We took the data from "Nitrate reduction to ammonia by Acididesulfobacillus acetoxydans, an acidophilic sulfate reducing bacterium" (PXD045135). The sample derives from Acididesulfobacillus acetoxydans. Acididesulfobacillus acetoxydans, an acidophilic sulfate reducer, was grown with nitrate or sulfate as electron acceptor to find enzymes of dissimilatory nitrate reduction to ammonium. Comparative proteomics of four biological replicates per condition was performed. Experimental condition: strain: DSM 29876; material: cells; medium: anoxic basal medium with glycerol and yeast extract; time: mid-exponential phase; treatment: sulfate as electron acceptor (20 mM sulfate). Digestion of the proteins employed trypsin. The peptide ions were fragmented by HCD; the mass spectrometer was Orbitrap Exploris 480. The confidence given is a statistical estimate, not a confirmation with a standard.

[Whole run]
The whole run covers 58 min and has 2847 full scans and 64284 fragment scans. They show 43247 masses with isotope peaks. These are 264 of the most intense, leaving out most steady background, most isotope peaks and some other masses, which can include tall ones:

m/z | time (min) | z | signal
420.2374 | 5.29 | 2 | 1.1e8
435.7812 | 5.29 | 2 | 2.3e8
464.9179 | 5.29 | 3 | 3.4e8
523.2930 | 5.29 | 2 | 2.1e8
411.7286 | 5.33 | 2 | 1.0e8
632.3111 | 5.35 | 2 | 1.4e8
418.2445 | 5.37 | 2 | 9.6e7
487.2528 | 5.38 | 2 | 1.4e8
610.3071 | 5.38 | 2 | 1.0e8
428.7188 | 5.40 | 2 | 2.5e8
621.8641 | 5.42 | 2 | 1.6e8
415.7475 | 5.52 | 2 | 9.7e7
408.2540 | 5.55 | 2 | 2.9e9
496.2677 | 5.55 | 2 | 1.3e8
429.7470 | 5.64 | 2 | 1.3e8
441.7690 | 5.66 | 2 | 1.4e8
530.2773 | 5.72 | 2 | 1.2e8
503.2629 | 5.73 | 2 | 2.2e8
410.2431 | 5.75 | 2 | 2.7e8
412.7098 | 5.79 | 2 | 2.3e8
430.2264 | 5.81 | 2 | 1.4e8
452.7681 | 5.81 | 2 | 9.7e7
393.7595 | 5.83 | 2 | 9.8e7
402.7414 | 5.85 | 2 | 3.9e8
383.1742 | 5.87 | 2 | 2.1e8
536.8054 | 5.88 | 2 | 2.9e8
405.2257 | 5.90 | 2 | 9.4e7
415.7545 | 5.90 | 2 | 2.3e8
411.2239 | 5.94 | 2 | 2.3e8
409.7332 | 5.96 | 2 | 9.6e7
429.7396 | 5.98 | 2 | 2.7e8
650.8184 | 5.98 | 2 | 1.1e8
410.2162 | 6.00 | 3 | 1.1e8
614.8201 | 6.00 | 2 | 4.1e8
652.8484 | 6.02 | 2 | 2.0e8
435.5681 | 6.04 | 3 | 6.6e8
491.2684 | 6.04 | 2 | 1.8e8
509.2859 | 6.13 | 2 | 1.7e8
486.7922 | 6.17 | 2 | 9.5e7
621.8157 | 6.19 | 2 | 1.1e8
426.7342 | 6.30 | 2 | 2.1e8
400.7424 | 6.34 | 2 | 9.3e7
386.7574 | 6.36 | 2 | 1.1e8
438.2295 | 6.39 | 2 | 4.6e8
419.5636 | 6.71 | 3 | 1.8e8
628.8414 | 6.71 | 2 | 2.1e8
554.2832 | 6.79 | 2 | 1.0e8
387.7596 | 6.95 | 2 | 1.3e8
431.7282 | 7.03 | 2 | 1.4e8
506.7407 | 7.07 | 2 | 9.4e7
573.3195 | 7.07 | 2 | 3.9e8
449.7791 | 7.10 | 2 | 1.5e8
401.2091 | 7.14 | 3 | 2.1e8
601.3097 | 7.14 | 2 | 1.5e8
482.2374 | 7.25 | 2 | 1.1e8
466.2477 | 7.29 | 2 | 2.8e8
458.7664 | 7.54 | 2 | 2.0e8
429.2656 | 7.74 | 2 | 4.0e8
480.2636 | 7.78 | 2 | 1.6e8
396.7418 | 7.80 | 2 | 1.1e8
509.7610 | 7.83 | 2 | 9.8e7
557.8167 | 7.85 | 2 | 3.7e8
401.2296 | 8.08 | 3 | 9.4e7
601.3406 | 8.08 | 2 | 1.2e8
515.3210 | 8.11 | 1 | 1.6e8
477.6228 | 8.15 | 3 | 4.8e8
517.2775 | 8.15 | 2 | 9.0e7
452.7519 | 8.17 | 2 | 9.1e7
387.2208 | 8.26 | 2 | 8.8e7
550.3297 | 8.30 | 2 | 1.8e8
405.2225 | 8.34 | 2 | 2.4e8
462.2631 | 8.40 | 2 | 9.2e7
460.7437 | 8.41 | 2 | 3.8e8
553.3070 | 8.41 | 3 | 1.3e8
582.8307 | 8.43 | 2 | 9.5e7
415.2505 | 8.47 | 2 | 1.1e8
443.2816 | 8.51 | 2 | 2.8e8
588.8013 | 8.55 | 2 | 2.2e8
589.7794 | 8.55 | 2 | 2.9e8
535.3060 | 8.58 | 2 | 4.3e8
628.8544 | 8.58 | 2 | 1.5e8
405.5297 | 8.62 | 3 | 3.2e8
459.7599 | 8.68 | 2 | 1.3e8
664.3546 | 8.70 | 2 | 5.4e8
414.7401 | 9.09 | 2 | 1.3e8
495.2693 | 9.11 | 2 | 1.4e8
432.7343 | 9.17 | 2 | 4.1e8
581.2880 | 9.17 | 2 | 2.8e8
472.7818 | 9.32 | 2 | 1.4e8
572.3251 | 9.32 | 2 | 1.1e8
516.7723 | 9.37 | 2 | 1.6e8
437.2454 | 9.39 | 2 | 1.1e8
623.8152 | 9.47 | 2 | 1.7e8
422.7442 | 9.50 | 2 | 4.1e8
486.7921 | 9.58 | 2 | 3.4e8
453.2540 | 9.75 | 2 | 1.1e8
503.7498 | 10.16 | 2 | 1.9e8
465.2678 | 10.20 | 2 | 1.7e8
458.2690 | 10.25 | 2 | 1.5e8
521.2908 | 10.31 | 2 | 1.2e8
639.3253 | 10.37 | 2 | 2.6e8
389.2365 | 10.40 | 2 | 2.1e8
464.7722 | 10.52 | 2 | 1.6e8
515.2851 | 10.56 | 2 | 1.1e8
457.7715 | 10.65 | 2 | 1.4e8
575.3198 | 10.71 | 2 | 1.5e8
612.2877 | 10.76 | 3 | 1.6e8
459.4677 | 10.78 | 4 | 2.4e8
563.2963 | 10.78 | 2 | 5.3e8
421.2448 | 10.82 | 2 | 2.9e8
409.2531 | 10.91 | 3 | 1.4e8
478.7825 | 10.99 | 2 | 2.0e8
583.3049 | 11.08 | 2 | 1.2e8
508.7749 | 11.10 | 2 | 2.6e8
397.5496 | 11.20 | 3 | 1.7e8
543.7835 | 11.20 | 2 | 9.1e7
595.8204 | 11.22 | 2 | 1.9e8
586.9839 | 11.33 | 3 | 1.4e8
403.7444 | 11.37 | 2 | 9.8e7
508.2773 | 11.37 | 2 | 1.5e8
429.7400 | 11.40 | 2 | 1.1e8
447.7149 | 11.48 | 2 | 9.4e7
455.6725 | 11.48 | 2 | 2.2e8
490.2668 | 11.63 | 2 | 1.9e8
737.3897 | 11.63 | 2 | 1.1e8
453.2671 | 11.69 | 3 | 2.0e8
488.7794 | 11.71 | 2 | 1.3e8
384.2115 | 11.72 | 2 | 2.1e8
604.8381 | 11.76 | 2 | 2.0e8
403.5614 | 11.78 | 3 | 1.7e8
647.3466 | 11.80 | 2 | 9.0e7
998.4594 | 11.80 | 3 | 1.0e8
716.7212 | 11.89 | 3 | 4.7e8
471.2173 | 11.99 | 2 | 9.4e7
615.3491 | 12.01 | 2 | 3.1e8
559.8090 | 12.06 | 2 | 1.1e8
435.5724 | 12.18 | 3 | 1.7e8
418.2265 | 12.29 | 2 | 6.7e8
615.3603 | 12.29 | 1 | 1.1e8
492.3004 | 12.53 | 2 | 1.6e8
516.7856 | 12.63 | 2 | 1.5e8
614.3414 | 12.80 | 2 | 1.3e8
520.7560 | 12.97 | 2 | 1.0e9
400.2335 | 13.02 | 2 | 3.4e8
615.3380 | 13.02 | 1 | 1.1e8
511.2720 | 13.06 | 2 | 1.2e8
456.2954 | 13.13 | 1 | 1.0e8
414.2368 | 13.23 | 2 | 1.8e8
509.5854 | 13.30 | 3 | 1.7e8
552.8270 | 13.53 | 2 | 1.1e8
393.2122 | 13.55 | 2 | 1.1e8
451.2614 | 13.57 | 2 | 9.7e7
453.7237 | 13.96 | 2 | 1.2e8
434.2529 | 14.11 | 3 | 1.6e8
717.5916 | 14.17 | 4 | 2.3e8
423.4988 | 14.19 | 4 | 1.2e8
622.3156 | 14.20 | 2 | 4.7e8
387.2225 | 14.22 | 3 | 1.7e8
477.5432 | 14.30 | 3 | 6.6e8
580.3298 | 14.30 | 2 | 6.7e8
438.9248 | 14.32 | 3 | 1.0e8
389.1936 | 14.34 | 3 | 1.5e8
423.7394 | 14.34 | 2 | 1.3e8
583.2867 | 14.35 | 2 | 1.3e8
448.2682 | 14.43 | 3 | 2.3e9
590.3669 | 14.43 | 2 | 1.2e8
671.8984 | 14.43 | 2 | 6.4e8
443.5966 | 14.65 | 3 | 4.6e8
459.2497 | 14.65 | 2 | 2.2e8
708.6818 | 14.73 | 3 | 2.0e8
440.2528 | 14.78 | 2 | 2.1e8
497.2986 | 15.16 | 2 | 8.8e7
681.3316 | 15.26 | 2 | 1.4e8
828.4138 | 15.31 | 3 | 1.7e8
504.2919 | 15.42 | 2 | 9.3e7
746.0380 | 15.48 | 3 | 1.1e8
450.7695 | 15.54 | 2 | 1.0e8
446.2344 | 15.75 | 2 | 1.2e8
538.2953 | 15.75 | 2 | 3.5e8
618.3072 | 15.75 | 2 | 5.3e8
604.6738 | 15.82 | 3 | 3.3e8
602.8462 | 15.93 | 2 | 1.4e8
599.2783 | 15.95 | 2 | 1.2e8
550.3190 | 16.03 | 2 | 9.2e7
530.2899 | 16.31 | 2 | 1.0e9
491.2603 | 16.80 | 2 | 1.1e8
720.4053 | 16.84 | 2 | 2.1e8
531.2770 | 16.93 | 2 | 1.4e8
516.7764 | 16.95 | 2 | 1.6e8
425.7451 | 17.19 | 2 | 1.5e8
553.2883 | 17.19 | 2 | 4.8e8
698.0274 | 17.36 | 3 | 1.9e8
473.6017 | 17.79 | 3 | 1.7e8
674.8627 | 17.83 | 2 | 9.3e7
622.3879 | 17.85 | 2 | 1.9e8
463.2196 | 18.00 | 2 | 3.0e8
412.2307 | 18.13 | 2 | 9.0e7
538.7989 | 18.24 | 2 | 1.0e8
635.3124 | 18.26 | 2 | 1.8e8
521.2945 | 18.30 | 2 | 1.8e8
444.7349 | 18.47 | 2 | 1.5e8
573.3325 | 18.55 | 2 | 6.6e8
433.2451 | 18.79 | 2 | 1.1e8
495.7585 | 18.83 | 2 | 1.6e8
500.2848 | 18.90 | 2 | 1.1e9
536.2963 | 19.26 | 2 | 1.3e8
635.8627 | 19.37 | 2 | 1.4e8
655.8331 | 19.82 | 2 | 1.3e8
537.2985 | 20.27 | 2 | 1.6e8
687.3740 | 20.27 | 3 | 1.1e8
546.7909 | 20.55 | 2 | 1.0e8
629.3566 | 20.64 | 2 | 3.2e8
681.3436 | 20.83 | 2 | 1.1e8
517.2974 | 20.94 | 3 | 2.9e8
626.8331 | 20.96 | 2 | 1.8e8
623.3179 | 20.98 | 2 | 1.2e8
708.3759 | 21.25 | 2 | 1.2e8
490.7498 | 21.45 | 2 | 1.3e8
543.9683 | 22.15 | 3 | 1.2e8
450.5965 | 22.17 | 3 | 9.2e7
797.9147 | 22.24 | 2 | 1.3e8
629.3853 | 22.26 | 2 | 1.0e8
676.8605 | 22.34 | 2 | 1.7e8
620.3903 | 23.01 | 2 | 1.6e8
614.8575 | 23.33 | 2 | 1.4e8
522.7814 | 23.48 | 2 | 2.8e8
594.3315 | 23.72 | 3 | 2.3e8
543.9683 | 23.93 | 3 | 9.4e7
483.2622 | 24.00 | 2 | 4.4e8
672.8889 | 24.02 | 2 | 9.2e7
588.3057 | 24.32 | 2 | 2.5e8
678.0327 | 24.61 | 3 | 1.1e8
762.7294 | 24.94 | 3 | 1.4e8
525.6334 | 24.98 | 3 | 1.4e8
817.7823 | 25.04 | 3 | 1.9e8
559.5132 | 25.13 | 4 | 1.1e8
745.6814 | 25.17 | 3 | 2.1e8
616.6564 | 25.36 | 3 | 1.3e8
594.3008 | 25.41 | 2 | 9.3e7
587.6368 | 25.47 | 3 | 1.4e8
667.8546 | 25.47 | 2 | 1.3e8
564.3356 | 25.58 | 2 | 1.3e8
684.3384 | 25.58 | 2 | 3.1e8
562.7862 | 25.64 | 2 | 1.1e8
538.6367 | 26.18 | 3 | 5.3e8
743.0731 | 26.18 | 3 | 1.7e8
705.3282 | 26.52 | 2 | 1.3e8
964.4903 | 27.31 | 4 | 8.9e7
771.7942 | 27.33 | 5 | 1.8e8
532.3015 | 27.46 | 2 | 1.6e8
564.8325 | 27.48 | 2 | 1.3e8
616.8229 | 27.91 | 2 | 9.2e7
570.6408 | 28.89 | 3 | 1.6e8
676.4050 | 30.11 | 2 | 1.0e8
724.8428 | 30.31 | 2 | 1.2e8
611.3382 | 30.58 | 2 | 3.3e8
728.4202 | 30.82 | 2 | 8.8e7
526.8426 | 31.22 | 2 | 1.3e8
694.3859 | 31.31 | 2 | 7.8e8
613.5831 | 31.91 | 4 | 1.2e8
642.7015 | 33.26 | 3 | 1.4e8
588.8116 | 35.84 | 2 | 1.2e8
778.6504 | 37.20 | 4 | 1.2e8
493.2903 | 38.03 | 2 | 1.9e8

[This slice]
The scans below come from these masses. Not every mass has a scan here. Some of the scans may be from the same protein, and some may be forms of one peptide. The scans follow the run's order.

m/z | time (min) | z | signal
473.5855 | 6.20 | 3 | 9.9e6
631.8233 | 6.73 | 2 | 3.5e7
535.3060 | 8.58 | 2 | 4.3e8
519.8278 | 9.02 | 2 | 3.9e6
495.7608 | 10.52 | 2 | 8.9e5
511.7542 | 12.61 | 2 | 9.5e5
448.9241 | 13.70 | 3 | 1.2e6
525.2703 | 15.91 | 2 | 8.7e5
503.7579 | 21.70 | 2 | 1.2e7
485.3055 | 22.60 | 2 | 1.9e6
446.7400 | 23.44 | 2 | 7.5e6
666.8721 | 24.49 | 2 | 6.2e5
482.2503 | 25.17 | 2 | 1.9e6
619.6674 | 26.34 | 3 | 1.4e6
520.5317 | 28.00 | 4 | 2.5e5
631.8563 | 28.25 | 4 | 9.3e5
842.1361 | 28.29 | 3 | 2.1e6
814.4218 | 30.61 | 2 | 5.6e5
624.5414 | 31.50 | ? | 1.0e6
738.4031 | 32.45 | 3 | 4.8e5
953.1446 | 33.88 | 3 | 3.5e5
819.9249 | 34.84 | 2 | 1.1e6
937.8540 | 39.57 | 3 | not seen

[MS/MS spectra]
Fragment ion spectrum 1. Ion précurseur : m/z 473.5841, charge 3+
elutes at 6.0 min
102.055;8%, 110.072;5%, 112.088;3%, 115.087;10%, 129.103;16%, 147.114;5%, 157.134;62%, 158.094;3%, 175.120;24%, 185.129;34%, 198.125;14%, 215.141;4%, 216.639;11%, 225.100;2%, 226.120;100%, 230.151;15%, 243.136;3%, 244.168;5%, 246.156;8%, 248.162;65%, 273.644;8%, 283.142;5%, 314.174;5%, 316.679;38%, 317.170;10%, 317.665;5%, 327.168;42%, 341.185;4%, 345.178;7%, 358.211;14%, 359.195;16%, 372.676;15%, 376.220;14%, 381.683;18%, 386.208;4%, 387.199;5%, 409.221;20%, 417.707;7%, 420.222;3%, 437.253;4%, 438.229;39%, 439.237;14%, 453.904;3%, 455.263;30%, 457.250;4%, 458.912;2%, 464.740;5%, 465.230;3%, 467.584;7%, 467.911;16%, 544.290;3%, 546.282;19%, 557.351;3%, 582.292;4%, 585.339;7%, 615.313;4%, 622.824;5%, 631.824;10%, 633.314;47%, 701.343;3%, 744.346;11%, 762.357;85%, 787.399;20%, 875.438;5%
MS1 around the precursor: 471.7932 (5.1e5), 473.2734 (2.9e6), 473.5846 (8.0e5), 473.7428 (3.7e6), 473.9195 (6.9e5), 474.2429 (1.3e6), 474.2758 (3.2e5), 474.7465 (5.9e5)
Likeliest peptide: RVLSESDAETRR [near certain, 99%]
From: Universal stress protein (DEACI_0468, A0A8S0W6G9)
Peak labels: 102.055: immonium E; 112.088: immonium R-NH3; 158.094: y1-NH3; 175.120: y1; 216.639: y3^2+; 316.679: y5^2+; 417.707: y7^2+; 467.584: parent-H2O^3+; 467.911: parent-NH3^3+; 544.290: y4-NH3; 582.292: y10^2+; 585.339: b5; 622.824: b11^2+; 631.824: y11^2+; 787.399: b7

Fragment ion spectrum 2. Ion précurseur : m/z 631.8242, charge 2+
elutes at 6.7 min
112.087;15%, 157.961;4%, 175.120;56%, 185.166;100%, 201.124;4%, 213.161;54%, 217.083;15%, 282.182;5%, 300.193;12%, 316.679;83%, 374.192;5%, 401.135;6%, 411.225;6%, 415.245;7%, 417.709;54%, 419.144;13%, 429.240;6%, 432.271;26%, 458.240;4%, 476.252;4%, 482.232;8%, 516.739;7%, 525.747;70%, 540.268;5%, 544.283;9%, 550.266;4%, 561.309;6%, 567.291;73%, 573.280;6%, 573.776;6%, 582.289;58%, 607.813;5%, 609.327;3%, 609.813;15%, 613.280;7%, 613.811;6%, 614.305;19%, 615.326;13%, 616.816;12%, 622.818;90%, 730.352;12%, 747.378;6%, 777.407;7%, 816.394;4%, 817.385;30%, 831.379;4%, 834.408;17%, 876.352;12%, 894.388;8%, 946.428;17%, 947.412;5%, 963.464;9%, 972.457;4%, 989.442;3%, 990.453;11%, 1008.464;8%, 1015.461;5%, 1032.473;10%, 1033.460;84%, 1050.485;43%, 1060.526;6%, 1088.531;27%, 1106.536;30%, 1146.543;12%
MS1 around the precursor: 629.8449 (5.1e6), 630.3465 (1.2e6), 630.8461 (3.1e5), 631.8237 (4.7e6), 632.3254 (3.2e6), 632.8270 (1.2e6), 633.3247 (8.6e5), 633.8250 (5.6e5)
Relative to scan 1, this peptide measures about 156.10 Da lighter. Recurring here: scan 1's y1, y5^2+, y7^2+ and y10^2+. Moved by the same mass: scan 1's b5 to 429.240 (b4 here).
Likeliest peptide: VLSESDAETRR [near certain, 99%]
From: Universal stress protein (DEACI_0468, A0A8S0W6G9)
Peak labels: 112.087: immonium R-NH3; 175.120: y1; 185.166: a2; 201.124: internal LS; 213.161: b2; 217.083: internal SE; 282.182: b3-H2O; 300.193: b3; 316.679: y5^2+; 374.192: y6^2+; 411.225: b4-H2O; 415.245: y3-NH3; 417.709: y7^2+; 419.144: internal SESD; 429.240: b4; 432.271: y3; 458.240: internal AETR; 482.232: y8^2+; 516.739: y9-H2O^2+; 525.747: y9^2+; 544.283: y4-NH3; 561.309: y4; 573.280: y10-H2O^2+; 573.776: y10-NH3^2+; 582.289: y10^2+; 613.280: b6-H2O; 615.326: y5-NH3; 622.818: parent-H2O^2+; 730.352: y6-NH3; 747.378: y6; 816.394: y7-H2O; 817.385: y7-NH3; 831.379: b8; 834.408: y7; 946.428: y8-NH3; 1032.473: y9-H2O; 1033.460: y9-NH3; 1050.485: y9; 1060.526: a10; 1088.531: b10; 1146.543: y10-NH3

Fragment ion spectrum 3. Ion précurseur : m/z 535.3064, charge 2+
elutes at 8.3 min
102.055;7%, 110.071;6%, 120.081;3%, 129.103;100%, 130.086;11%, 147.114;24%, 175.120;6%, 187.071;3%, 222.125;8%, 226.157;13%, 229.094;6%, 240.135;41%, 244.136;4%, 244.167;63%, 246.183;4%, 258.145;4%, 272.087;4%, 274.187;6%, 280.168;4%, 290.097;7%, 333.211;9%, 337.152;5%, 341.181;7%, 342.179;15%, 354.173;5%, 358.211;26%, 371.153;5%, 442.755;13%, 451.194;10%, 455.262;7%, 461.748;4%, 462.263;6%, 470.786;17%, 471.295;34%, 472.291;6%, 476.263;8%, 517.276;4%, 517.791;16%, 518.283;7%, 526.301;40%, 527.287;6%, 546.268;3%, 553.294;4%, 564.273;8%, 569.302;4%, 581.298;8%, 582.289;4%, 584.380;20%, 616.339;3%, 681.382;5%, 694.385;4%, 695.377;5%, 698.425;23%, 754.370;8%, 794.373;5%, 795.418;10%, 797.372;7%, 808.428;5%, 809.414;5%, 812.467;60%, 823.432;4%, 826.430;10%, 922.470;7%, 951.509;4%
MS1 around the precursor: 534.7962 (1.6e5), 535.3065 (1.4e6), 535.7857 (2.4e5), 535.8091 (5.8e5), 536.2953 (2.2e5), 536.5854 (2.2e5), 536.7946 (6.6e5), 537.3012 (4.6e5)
Likeliest peptide: EKNNLLNPK [near certain, 99%]
From: Pyruvate:ferredoxin oxidoreductase (DEACI_1074, A0A8S0WWS8)
Peak labels: 102.055: a1; 129.103: y1-H2O; 130.086: y1-NH3; 147.114: y1; 226.157: y2-H2O; 229.094: internal NN; 240.135: b2-H2O; 244.167: y2; 258.145: b2; 341.181: y3-NH3; 342.179: internal NNL; 358.211: y3; 455.262: internal NNLL; 470.786: y8^2+; 471.295: y4; 526.301: parent-H2O^2+; 582.289: b5-NH3; 584.380: y5; 694.385: b6-H2O; 695.377: b6-NH3; 698.425: y6; 808.428: b7-H2O; 809.414: b7-NH3; 812.467: y7

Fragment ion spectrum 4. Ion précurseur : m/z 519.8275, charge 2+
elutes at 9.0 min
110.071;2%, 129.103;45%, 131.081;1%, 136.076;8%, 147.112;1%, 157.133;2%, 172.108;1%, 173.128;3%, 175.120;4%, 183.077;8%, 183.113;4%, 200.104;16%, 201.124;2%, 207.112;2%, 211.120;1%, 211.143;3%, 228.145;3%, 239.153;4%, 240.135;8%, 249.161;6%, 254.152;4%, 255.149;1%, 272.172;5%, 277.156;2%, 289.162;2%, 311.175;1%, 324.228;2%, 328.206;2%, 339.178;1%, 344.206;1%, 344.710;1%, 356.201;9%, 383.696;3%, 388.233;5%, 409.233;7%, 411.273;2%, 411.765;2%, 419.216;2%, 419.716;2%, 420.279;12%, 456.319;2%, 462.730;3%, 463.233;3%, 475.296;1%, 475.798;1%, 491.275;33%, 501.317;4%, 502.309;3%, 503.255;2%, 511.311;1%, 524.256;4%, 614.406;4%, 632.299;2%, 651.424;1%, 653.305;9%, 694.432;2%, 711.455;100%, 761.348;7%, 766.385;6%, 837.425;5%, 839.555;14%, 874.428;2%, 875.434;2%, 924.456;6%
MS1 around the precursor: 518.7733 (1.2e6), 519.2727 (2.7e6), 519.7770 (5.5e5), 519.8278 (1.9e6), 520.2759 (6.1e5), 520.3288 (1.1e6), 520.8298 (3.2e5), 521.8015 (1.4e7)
Likeliest peptide: AQKPLIVGGR [near certain, 99%]
From: Pyruvate:ferredoxin oxidoreductase (DEACI_1074, A0A8S0WWS8)
Peak labels: 172.108: a2; 175.120: y1; 183.077: b2-NH3; 200.104: b2; 211.143: internal PL; 289.162: y3; 311.175: b3-NH3; 324.228: internal PLI; 388.233: y4; 411.765: y8-NH3^2+; 420.279: y8^2+; 475.798: y9-NH3^2+; 501.317: y5; 511.311: parent-NH3^2+; 614.406: y6; 651.424: b6; 694.432: y7-NH3; 711.455: y7; 839.555: y8

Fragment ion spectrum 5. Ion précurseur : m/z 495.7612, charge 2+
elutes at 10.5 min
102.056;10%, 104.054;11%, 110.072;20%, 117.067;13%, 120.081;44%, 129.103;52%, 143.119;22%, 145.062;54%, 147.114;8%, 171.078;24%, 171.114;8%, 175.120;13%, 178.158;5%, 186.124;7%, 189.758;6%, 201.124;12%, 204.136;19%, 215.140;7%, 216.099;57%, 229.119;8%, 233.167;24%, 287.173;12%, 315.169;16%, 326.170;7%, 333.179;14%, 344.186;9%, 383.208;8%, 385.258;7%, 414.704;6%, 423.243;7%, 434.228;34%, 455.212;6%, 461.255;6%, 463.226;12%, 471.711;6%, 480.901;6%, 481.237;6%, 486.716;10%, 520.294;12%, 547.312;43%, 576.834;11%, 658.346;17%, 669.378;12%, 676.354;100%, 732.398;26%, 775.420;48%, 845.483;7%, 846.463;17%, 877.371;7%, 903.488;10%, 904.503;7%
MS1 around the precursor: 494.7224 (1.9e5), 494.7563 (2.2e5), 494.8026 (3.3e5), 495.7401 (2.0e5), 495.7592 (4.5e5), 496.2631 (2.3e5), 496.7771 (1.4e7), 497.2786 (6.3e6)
Likeliest peptide: SGAVELTEGK [near certain, 99%]
From: Metallo-dependent phosphatase-like (DEACI_1277, A0A8S0WMK1)
Peak labels: 102.056: immonium E; 117.067: a2; 129.103: y1-H2O; 143.119: internal AV-CO; 145.062: b2; 147.114: y1; 171.114: internal AV; 186.124: y2-H2O; 201.124: internal VE-CO; 204.136: y2; 215.140: internal LT; 216.099: b3; 229.119: internal VE; 287.173: a4; 315.169: b4; 333.179: y3; 344.186: internal ELT; 434.228: y4; 547.312: y5; 658.346: b7; 676.354: y6; 775.420: y7; 846.463: y8; 903.488: y9

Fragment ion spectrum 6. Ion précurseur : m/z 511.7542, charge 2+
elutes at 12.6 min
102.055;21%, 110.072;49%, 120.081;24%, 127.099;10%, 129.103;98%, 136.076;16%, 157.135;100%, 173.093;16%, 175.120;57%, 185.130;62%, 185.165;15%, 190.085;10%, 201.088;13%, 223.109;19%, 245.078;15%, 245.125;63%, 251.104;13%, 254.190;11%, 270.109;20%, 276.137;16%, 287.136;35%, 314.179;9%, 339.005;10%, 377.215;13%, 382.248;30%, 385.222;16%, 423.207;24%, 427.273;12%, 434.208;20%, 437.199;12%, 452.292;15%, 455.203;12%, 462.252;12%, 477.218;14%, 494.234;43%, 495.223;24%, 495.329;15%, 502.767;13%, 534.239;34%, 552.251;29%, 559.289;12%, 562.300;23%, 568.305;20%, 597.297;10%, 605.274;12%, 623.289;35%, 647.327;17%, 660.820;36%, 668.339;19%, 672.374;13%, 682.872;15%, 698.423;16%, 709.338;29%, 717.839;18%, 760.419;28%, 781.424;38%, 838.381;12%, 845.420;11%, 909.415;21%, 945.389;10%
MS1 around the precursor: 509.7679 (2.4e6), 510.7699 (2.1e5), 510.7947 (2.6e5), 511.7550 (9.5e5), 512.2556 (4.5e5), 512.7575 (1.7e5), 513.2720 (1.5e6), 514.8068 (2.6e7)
Likeliest peptide: LAEM(+15.99)KFPNG [near certain, 99%]
From: Pyruvate:ferredoxin oxidoreductase (DEACI_1074, A0A8S0WWS8)
Peak labels: 102.055: immonium E; 120.081: immonium F; 157.135: a2; 185.130: b2; 190.085: y2; 270.109: y3-NH3; 287.136: y3; 423.207: internal M(+15.99)KF; 434.208: y4; 552.251: internal EM(+15.99)KF; 562.300: y5; 672.374: b6-CH4SO; 709.338: y6; 838.381: y7; 845.420: y8-CH4SO; 909.415: y8

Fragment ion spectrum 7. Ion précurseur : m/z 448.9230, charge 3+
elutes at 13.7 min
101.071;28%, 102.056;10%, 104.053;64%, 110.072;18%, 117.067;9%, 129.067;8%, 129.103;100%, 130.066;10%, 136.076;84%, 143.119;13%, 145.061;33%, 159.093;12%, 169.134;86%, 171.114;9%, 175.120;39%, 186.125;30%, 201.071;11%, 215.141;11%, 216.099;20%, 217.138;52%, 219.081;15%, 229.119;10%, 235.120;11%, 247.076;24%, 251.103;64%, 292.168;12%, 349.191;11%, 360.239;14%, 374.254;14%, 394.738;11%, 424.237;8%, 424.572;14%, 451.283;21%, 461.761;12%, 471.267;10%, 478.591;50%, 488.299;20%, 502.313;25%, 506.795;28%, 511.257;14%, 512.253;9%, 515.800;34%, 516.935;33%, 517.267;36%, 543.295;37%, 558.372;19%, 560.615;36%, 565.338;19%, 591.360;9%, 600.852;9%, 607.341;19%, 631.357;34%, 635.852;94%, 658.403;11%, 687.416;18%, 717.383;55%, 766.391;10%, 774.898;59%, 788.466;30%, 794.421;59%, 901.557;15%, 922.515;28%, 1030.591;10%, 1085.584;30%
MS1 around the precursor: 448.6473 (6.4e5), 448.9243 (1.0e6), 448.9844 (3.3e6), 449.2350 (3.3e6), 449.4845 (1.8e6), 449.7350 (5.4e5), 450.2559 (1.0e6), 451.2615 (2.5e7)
Relative to scan 5, this peptide measures about 354.24 Da heavier. The peaks in common include scan 5's b2 and b3. Moved by the same mass: that scan's y2 to 558.372 (y5 here), y3 to 687.416 (y6 here), y4 to 788.466 (y7 here), y5 to 901.557 (y8 here), y6 to 1030.591 (y9 here).
Likeliest peptide: SGAVELTEGKVVR [near certain, 99%]
From: Metallo-dependent phosphatase-like (DEACI_1277, A0A8S0WMK1)
Peak labels: 102.056: immonium E; 117.067: a2; 145.061: b2; 175.120: y1; 216.099: b3; 394.738: y7^2+; 451.283: y8^2+; 506.795: y9-H2O^2+; 515.800: y9^2+; 558.372: y5; 565.338: y10^2+; 600.852: y11^2+; 687.416: y6; 788.466: y7; 901.557: y8; 1030.591: y9
Probable second peptide in the scan: LMDYGKYKYEQAKR/4 at m/z 448.98, with 374.254: y3; 502.313: y4; 631.357: y5; 794.421: y6; 922.515: y7; 1085.584: y8

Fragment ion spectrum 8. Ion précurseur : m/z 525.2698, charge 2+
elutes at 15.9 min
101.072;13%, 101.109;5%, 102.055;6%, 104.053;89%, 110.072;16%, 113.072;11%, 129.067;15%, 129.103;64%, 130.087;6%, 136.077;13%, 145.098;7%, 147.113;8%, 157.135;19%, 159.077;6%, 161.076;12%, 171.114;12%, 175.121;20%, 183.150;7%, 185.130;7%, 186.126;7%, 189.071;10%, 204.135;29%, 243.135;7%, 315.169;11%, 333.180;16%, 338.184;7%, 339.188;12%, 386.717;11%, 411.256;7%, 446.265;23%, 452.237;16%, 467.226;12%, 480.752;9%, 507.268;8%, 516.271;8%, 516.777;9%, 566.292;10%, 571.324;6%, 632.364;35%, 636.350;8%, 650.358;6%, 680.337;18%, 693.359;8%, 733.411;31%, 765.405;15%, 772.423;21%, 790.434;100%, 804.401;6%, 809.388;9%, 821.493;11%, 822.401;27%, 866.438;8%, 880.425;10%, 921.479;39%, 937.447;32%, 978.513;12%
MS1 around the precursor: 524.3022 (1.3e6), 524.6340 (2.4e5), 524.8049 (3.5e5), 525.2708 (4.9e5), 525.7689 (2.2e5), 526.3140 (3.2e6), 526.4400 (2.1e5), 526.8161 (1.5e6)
Likeliest peptide: AGMGTSVLEGK [near certain, 99%]
From: Pyruvate:ferredoxin oxidoreductase (DEACI_1074, A0A8S0WWS8)
Peak labels: 101.072: a2; 101.109: immonium K; 102.055: immonium E; 104.053: immonium M; 129.067: b2; 129.103: y1-H2O; 130.087: y1-NH3; 147.113: y1; 159.077: internal GT; 161.076: internal GM-CO; 186.126: y2-H2O; 189.071: internal GM; 204.135: y2; 243.135: internal LE; 315.169: y3-H2O; 333.180: y3; 386.717: y8-H2O^2+; 446.265: y4; 452.237: y9-H2O^2+; 480.752: y10-H2O^2+; 516.271: parent-H2O^2+; 516.777: parent-H2O^2+ isotope; 632.364: y6; 733.411: y7; 772.423: y8-H2O; 790.434: y8; 921.479: y9

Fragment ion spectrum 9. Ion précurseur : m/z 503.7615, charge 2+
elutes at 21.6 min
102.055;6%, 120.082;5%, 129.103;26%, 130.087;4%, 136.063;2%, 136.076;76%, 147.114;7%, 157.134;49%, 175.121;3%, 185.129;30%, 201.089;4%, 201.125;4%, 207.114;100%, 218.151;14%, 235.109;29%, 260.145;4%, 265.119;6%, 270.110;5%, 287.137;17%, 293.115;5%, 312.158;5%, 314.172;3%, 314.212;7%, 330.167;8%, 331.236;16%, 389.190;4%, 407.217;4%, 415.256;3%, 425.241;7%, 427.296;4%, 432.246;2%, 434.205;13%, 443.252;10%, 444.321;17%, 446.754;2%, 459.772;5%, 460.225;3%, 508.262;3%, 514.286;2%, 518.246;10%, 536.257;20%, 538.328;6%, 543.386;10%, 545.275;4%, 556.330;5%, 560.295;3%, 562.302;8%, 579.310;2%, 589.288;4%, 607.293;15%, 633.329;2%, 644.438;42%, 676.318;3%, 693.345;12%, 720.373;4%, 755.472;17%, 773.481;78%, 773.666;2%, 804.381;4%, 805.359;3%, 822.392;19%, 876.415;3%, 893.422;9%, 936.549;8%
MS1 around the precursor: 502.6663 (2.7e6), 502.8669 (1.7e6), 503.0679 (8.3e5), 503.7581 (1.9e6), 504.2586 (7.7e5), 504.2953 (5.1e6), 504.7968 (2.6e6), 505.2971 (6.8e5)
Relative to scan 6, the neutral mass is about 15.99 Da lighter. The peaks in common include scan 6's b2, y3, y4 and y5. Moved by the same mass: scan 6's y6 to 693.345, y7 to 822.392, y8 to 893.422.
Likeliest peptide: LAEMKFPNG [very likely, 90%]
From: Pyruvate:ferredoxin oxidoreductase (DEACI_1074, A0A8S0WWS8)
Peak labels: 102.055: immonium E; 120.082: immonium F; 157.134: a2; 185.129: b2; 270.110: y3-NH3; 287.137: y3; 314.172: b3; 389.190: internal EMK; 407.217: internal MKF; 434.205: y4; 460.225: internal AEMK; 536.257: internal EMKF; 545.275: y5-NH3; 562.302: y5; 676.318: y6-NH3; 693.345: y6; 720.373: b6; 804.381: y7-H2O; 805.359: y7-NH3; 822.392: y7; 893.422: y8
Probable second peptide in the scan: AYETVLLAK/2 at m/z 504.29, with 147.114: y1; 218.151: y2; 235.109: b2; 331.236: y3; 444.321: y4; 543.386: y5; 644.438: y6; 773.481: y7; 936.549: y8

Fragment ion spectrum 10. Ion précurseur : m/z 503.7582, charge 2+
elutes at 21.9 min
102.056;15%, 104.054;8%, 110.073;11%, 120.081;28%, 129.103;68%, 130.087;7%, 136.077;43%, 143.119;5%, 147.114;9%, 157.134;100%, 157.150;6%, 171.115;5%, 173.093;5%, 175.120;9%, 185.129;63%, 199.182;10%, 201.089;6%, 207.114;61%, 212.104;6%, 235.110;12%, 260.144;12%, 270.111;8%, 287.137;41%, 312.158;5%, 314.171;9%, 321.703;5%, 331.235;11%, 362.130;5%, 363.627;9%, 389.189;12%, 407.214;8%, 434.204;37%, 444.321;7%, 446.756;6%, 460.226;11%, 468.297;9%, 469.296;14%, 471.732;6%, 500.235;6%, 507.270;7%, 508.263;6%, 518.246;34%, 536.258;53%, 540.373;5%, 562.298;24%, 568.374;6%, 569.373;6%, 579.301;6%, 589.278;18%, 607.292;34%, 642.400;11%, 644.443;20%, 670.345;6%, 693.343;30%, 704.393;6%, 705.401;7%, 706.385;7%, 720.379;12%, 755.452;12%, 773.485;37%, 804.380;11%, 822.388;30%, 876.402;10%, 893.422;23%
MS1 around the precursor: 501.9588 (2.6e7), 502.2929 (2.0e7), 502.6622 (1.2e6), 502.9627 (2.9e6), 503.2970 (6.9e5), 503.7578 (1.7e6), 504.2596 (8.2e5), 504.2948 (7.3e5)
Same precursor as scan 9 and at about the same time. Shared peaks include scan 9's b3, b6, y3, y4, y5, y6, y7 and y8.
Likeliest peptide: LAEMKFPNG [near certain, 99%]
From: Pyruvate:ferredoxin oxidoreductase (DEACI_1074, A0A8S0WWS8)
Peak labels: 102.056: immonium E; 104.054: immonium M; 120.081: immonium F; 157.134: a2; 185.129: b2; 270.111: y3-NH3; 287.137: y3; 314.171: b3; 389.189: internal EMK; 407.214: internal MKF; 434.204: y4; 460.226: internal AEMK; 536.258: internal EMKF; 562.298: y5; 693.343: y6; 720.379: b6; 804.380: y7-H2O; 822.388: y7; 876.402: y8-NH3; 893.422: y8

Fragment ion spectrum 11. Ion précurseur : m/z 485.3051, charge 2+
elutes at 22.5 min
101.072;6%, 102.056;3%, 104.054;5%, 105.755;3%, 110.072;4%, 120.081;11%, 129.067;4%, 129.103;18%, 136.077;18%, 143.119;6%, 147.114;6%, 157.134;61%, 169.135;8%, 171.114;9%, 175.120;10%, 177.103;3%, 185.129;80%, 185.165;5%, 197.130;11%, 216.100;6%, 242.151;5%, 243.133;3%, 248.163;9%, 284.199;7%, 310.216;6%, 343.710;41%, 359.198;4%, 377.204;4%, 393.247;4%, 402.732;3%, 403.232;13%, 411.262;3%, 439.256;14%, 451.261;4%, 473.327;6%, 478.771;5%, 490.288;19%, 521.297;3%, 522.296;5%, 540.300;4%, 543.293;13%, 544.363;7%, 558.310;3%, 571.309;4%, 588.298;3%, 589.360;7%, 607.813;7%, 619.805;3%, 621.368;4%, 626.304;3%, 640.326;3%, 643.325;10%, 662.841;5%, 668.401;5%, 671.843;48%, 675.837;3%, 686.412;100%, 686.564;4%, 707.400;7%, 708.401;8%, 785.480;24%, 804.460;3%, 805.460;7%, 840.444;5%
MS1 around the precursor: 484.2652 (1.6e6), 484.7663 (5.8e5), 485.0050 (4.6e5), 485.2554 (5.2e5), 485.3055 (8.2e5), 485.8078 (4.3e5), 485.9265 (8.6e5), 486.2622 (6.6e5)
Likeliest peptide: AIVPVLETK [near certain, 99%]
From: Metallo-dependent phosphatase-like (DEACI_1277, A0A8S0WMK1)
Peak labels: 102.056: immonium E; 129.103: y1-H2O; 147.114: y1; 157.134: a2; 169.135: internal VP-CO; 185.129: b2; 197.130: internal VP; 243.133: internal LE; 248.163: y2; 284.199: b3; 310.216: internal IVP; 343.710: y6^2+; 359.198: y3-H2O; 377.204: y3; 393.247: y7^2+; 439.256: internal PVLE; 490.288: y4; 589.360: y5; 668.401: y6-H2O; 686.412: y6; 785.480: y7

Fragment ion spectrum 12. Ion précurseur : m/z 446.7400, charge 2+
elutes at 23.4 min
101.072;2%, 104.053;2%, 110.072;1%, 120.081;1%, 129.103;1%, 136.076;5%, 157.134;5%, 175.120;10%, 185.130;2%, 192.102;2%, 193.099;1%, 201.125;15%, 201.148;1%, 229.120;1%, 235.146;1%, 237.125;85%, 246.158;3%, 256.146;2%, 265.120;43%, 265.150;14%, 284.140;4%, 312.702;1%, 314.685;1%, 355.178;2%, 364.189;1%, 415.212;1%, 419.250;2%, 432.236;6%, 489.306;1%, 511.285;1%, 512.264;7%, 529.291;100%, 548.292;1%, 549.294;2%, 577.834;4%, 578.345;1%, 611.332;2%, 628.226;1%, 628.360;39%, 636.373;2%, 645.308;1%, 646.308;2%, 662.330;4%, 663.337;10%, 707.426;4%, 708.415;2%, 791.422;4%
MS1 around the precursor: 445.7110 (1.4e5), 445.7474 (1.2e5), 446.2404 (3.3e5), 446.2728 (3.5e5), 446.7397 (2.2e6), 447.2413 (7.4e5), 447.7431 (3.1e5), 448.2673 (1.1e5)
Likeliest peptide: TYVPWAR [near certain, 99%]
From: LarA-like N-terminal domain-containing protein (DEACI_0069, A0A8S0XB46)
Peak labels: 136.076: immonium Y; 175.120: y1; 237.125: a2; 246.158: y2; 256.146: internal PW-CO; 265.120: b2; 265.150: y4^2+; 284.140: internal PW; 314.685: y5^2+; 355.178: internal PWA; 364.189: b3; 415.212: y3-NH3; 432.236: y3; 512.264: y4-NH3; 529.291: y4; 611.332: y5-NH3; 628.360: y5; 791.422: y6

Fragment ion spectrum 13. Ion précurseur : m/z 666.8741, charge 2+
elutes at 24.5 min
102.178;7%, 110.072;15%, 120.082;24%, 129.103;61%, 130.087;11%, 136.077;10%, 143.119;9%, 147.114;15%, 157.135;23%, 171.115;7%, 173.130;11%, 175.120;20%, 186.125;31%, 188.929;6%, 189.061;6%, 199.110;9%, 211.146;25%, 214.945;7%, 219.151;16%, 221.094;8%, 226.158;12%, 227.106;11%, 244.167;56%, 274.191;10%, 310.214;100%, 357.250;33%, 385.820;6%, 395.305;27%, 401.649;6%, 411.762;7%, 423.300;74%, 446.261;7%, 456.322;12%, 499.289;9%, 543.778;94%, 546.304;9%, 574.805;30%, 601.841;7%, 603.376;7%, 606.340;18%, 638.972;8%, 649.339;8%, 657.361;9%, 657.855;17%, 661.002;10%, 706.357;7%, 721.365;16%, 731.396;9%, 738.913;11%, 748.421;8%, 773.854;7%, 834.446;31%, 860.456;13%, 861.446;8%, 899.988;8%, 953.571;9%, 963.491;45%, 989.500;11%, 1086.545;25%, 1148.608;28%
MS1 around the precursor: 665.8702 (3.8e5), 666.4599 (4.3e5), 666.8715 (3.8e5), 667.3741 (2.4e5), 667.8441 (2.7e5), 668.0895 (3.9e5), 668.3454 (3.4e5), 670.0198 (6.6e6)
Likeliest peptide: AIGKELDGLNFR [near certain, 99%]
From: Pyruvate:ferredoxin oxidoreductase (DEACI_1074, A0A8S0WWS8)
Peak labels: 120.082: immonium F; 157.135: a2; 175.120: y1; 499.289: b5; 546.304: y9^2+; 574.805: y10^2+; 606.340: y5; 657.855: parent-H2O^2+; 721.365: y6; 834.446: y7; 963.491: y8; 1148.608: y10

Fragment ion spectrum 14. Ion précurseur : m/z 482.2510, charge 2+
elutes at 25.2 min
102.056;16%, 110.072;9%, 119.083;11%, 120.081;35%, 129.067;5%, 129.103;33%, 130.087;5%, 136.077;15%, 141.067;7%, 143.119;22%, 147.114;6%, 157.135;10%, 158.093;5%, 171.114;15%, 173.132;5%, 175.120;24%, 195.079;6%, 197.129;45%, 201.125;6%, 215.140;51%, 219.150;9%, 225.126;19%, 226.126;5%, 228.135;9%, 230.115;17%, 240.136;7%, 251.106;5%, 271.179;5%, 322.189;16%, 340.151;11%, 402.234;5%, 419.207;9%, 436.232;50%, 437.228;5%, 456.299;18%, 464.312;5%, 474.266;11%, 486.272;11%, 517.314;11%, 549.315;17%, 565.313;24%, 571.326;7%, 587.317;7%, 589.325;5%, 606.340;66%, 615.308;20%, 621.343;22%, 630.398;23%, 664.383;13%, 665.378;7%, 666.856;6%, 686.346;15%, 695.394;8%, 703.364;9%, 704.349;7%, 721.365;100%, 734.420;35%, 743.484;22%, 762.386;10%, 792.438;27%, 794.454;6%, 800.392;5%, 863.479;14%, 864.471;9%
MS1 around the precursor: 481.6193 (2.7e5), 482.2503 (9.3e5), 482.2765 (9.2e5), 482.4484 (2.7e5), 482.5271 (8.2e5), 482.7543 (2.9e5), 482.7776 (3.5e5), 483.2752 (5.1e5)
Compared with scan 13, the neutral mass is about 369.25 Da lighter. The peaks in common include scan 13's y1, y5 and y6.
Likeliest peptide: ELDGLNFR [near certain, 99%]
From: Pyruvate:ferredoxin oxidoreductase (DEACI_1074, A0A8S0WWS8)
Peak labels: 102.056: a1; 120.081: immonium F; 143.119: internal GL-CO; 158.093: y1-NH3; 171.114: internal GL; 175.120: y1; 215.140: a2; 225.126: b2-H2O; 228.135: internal LN; 322.189: y2; 340.151: b3-H2O; 419.207: y3-NH3; 436.232: y3; 549.315: y4; 606.340: y5; 721.365: y6
Probable second peptide in the scan: LRSEEANQAALLLDRVK/4 at m/z 482.28, with 147.114: y1; 486.272: b4; 517.314: y4; 615.308: b5; 630.398: y5; 686.346: b6; 743.484: y6; 800.392: b7

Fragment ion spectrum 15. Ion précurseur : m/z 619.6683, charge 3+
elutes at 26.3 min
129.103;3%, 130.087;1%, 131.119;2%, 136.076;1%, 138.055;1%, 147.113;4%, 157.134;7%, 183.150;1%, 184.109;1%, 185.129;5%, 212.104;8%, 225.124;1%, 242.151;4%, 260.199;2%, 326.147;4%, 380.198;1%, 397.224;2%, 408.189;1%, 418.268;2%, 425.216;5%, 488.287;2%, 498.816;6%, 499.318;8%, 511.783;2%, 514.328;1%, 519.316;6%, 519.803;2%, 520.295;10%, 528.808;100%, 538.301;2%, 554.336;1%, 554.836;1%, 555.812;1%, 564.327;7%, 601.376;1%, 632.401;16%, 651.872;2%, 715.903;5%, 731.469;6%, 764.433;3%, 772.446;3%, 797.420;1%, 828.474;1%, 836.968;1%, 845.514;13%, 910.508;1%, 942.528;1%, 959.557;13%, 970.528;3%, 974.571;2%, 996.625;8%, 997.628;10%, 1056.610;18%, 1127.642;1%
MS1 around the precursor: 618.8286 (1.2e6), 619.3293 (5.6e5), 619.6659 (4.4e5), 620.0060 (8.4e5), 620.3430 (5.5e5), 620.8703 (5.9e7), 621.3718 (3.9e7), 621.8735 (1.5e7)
Likeliest peptide: TKEPGSPGEPLYLDVVR [very likely, 90%]
From: Pyruvate:ferredoxin oxidoreductase (DEACI_1074, A0A8S0WWS8)
Peak labels: 136.076: immonium Y; 488.287: y4; 601.376: y5; 764.433: y6; 974.571: y8

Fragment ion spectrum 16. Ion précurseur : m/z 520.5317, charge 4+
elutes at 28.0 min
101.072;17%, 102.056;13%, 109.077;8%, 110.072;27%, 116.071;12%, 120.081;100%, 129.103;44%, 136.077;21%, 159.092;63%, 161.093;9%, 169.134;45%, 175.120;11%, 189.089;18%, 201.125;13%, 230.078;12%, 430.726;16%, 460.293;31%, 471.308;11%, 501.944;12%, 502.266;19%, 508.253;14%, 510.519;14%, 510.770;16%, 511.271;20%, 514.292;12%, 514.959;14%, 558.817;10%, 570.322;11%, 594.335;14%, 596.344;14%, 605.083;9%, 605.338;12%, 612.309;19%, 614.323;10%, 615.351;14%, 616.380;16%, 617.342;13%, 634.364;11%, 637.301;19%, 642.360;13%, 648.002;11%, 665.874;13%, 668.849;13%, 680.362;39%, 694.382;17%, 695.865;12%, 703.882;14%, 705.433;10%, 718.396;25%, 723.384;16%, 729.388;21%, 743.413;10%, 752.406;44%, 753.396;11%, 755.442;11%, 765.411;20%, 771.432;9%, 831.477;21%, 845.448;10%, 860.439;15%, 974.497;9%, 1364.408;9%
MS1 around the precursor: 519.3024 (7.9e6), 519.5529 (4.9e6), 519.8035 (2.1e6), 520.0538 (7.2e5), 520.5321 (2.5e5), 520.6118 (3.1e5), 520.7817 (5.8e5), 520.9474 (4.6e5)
Likeliest peptide: KLPQEFIDNYLTEGGARK [very likely, 90%]
From: Universal stress protein (DEACI_0468, A0A8S0W6G9)
Peak labels: 101.072: immonium Q; 102.056: immonium E; 120.081: immonium F; 129.103: y1-H2O; 136.077: immonium Y; 596.344: b5; 612.309: y11^2+; 617.342: y6; 668.849: y12^2+; 718.396: y7; 723.384: b12-NH3^2+; 743.413: b6; 831.477: y8

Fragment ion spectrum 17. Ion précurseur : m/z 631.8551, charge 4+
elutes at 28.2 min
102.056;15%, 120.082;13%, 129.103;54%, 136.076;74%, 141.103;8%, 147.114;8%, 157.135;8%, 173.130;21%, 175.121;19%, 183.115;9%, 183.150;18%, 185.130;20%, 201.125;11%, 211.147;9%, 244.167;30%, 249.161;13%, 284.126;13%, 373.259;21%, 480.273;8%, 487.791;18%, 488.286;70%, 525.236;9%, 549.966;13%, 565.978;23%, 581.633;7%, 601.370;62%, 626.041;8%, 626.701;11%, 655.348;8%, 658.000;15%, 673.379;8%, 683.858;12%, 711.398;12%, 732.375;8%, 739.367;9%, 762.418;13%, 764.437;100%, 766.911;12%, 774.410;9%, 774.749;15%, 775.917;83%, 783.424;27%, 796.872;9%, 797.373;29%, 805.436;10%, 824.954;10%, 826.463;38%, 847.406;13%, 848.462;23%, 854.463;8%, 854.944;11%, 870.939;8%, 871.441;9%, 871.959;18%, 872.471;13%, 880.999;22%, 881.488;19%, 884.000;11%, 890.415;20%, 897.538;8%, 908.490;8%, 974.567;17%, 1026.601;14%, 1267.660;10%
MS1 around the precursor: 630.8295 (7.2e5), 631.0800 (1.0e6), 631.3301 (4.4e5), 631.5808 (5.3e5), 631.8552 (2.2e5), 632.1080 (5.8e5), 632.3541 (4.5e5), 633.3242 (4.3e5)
Relative to scan 15, the neutral mass is about 667.41 Da heavier. Shared peaks include scan 15's y4, y5, y6 and y8.
Likeliest peptide: IAVLDRTKEPGSPGEPLYLDVVR [near certain, 99%]
From: Pyruvate:ferredoxin oxidoreductase (DEACI_1074, A0A8S0WWS8)
Peak labels: 102.056: immonium E; 136.076: immonium Y; 157.135: a2; 175.121: y1; 183.150: internal PL-CO; 185.130: b2; 211.147: internal PL; 284.126: internal EPG; 373.259: y3; 487.791: y8^2+; 488.286: y4; 525.236: internal PGSPGE; 549.966: b16^3+; 601.370: y5; 711.398: b14^2+; 764.437: y6; 766.911: b15-H2O^2+; 775.917: b15^2+; 872.471: b17-NH3^2+; 974.567: y8; 1026.601: b9

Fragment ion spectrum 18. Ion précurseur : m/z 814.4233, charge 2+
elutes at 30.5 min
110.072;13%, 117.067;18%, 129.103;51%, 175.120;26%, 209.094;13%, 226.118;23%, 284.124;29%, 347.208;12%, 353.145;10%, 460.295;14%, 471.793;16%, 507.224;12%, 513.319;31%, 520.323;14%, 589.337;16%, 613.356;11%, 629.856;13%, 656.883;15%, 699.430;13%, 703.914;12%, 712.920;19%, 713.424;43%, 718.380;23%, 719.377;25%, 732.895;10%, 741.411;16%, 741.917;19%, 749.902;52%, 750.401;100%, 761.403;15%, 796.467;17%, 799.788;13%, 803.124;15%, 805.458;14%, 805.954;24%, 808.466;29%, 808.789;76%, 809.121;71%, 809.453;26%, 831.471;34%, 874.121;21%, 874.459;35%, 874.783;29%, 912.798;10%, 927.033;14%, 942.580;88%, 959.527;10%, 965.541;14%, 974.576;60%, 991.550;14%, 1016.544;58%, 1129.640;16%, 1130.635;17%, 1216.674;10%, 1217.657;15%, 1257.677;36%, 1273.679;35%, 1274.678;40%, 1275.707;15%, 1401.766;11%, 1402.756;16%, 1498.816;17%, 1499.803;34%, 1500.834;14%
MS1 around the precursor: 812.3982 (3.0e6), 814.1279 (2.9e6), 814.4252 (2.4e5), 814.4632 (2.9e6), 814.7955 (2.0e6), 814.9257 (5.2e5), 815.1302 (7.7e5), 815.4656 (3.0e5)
Likeliest peptide: EPGSPGEPLYLDVVR [very likely, 90%]
From: Pyruvate:ferredoxin oxidoreductase (DEACI_1074, A0A8S0WWS8)
Peak labels: 175.120: y1; 209.094: b2-H2O; 284.124: b3; 353.145: b4-H2O; 507.224: b6-H2O; 749.902: y14^2+; 974.576: y8; 1257.677: y11; 1401.766: y13; 1498.816: y14
Probable second peptide in the scan: KRLDSLTKPQGSLGQLEEIATR/3 at m/z 814.13, with 347.208: y3; 513.319: b4; 589.337: y5; 718.380: y6; 942.580: b8; 959.527: y8; 1016.544: y9; 1273.679: y12

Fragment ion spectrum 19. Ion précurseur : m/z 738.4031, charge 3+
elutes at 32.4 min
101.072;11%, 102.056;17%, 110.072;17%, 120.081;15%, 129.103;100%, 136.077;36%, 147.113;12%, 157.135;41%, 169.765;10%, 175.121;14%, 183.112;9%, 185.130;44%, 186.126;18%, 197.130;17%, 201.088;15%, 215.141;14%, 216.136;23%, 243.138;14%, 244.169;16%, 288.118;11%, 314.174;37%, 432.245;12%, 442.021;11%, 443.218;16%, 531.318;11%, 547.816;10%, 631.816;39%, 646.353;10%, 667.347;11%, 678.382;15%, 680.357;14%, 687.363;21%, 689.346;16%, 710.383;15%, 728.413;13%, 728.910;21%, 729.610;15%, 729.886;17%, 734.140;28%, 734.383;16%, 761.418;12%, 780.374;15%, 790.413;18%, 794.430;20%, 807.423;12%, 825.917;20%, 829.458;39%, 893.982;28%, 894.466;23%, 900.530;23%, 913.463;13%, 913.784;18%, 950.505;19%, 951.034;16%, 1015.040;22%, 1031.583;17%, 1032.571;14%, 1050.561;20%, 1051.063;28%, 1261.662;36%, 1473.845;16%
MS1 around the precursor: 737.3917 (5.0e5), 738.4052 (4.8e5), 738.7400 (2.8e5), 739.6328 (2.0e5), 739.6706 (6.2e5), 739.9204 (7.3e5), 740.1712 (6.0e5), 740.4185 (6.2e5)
Likeliest peptide: IAELEANPENVNKLFVDVAK [very likely, 90%]
From: Metallo-dependent phosphatase-like (DEACI_1277, A0A8S0WMK1)
Peak labels: 102.056: immonium E; 120.081: immonium F; 129.103: y1-H2O; 147.113: y1; 157.135: a2; 185.130: b2; 314.174: b3; 432.245: y4; 443.218: internal AELE; 531.318: y5; 678.382: y6; 728.413: y13-NH3^2+; 728.910: y13-NH3^2+ isotope; 829.458: y15^2+; 893.982: y16^2+; 950.505: y17^2+; 1015.040: y18^2+; 1050.561: y19^2+; 1051.063: y19^2+ isotope

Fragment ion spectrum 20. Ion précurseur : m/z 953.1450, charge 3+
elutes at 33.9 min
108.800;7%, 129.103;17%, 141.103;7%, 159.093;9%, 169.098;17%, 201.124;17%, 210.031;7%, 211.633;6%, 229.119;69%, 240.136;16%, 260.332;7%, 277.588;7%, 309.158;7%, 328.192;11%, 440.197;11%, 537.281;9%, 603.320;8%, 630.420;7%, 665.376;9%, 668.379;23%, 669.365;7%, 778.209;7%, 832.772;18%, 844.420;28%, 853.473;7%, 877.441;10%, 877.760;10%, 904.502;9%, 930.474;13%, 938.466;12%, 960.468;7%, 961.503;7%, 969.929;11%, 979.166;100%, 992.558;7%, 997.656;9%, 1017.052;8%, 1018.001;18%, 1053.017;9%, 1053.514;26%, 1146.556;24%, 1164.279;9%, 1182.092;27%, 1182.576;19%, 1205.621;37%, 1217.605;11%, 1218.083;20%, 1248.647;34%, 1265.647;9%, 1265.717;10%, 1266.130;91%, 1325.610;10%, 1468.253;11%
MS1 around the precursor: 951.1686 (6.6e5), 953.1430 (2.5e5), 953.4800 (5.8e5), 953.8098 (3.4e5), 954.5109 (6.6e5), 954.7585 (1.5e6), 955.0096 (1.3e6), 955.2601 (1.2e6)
Likeliest peptide: VEVPAAWADAADQAKEPGLSGETEFLR [toss-up, 60%]
From: Pyruvate:ferredoxin oxidoreductase (DEACI_1074, A0A8S0WWS8), if the peptide is right
Peak labels: 159.093: immonium W; 201.124: a2; 229.119: b2; 328.192: b3; 603.320: y11^2+; 665.376: y5; 938.466: y8; 960.468: b19^2+; 1053.017: y20^2+; 1205.621: y11

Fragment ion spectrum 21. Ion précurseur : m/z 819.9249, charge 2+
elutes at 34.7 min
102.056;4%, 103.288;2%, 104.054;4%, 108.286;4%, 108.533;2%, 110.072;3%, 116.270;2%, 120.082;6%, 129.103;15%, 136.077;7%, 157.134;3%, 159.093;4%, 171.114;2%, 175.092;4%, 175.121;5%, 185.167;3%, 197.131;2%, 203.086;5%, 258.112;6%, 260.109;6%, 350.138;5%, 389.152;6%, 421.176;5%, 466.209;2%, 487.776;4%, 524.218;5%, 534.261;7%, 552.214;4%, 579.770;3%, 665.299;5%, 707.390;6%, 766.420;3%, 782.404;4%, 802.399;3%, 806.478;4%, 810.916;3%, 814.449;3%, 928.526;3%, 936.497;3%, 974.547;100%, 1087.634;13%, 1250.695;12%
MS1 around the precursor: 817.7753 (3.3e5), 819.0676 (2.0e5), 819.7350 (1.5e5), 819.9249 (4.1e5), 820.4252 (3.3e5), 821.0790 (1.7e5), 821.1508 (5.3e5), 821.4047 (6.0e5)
Likeliest peptide: MAGEYLPAVFQVSAR [near certain, 99%]
From: Pyruvate:ferredoxin oxidoreductase (DEACI_1074, A0A8S0WWS8)
Peak labels: 102.056: immonium E; 104.054: immonium M; 120.082: immonium F; 136.077: immonium Y; 171.114: internal AV; 175.092: a2; 175.121: y1; 203.086: b2; 258.112: internal AGE; 260.109: b3; 350.138: internal GEY; 389.152: b4; 421.176: internal AGEY; 487.776: y9^2+; 524.218: a5; 552.214: b5; 665.299: b6; 707.390: y6; 810.916: parent-H2O^2+; 974.547: y9; 1087.634: y10; 1250.695: y11

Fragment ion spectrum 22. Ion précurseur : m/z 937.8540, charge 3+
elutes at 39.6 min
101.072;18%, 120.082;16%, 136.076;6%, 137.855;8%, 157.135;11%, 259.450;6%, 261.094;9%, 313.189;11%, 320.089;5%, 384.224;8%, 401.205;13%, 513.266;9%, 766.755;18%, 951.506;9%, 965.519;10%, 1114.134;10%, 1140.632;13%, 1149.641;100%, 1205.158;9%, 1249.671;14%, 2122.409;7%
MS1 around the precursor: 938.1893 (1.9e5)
Likeliest peptide: ALQAEPDTNNPVLKQILEAKDYLVK picked at isotope +1 [toss-up, 60%]
From: Pyruvate:ferredoxin oxidoreductase (DEACI_1074, A0A8S0WWS8), if the peptide is right
Peak labels: 101.072: immonium Q; 136.076: immonium Y; 157.135: a2; 313.189: b3; 384.224: b4; 513.266: b5; 965.519: y8; 1140.632: y20-H2O^2+; 1149.641: y20^2+; 1205.158: y21-H2O^2+; 1249.671: y22^2+

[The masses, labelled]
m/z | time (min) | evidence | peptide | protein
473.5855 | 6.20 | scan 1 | RVLSESDAETRR | Universal stress protein (A0A8S0W6G9)
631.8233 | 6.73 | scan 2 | VLSESDAETRR | Universal stress protein (A0A8S0W6G9)
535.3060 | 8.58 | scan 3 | EKNNLLNPK | Pyruvate:ferredoxin oxidoreductase (A0A8S0WWS8)
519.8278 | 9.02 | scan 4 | AQKPLIVGGR | Pyruvate:ferredoxin oxidoreductase (A0A8S0WWS8)
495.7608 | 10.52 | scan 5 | SGAVELTEGK | Metallo-dependent phosphatase-like (A0A8S0WMK1)
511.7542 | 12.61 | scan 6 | LAEM(+15.99)KFPNG | Pyruvate:ferredoxin oxidoreductase (A0A8S0WWS8)
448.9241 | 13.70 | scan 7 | SGAVELTEGKVVR | Metallo-dependent phosphatase-like (A0A8S0WMK1)
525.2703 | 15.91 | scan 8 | AGMGTSVLEGK | Pyruvate:ferredoxin oxidoreductase (A0A8S0WWS8)
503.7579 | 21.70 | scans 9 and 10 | LAEMKFPNG | Pyruvate:ferredoxin oxidoreductase (A0A8S0WWS8)
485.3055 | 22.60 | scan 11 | AIVPVLETK | Metallo-dependent phosphatase-like (A0A8S0WMK1)
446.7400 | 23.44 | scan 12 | TYVPWAR | LarA-like N-terminal domain-containing protein (A0A8S0XB46)
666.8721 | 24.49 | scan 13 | AIGKELDGLNFR | Pyruvate:ferredoxin oxidoreductase (A0A8S0WWS8)
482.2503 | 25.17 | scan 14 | ELDGLNFR | Pyruvate:ferredoxin oxidoreductase (A0A8S0WWS8)
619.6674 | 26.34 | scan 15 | TKEPGSPGEPLYLDVVR | Pyruvate:ferredoxin oxidoreductase (A0A8S0WWS8)
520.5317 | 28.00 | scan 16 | KLPQEFIDNYLTEGGARK | Universal stress protein (A0A8S0W6G9)
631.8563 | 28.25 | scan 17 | IAVLDRTKEPGSPGEPLYLDVVR | Pyruvate:ferredoxin oxidoreductase (A0A8S0WWS8)
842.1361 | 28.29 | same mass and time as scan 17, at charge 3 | IAVLDRTKEPGSPGEPLYLDVVR | Pyruvate:ferredoxin oxidoreductase (A0A8S0WWS8)
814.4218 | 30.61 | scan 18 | EPGSPGEPLYLDVVR | Pyruvate:ferredoxin oxidoreductase (A0A8S0WWS8)
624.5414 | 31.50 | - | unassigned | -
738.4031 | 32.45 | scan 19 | IAELEANPENVNKLFVDVAK | Metallo-dependent phosphatase-like (A0A8S0WMK1)
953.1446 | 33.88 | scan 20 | VEVPAAWADAADQAKEPGLSGETEFLR (uncertain) | Pyruvate:ferredoxin oxidoreductase (A0A8S0WWS8), if the peptide is right
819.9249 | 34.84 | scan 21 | MAGEYLPAVFQVSAR | Pyruvate:ferredoxin oxidoreductase (A0A8S0WWS8)
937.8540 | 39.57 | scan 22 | ALQAEPDTNNPVLKQILEAKDYLVK picked at isotope +1 (uncertain) | Pyruvate:ferredoxin oxidoreductase (A0A8S0WWS8), if the peptide is right

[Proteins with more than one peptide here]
- Scans 1, 2 and 16: 3 peptides of Universal stress protein (DEACI_0468, A0A8S0W6G9). These scans cover residues 93-104 and 195-212 of its 216 residues.
- Scans 3, 4, 6, 8, 9, 10, 13, 14, 15, 17, 18 and 21: 10 peptides of Pyruvate:ferredoxin oxidoreductase (DEACI_1074, A0A8S0WWS8). These scans cover residues 100-114, 324-346, 352-361, 728-739, 788-796, 1083-1093 and 1171-1179 of its 1179 residues. Scans 20 and 22 may belong here too.
- Scans 5, 7, 11 and 19: 4 peptides of Metallo-dependent phosphatase-like (DEACI_1277, A0A8S0WMK1). These scans cover residues 42-50, 92-111 and 151-163 of its 312 residues.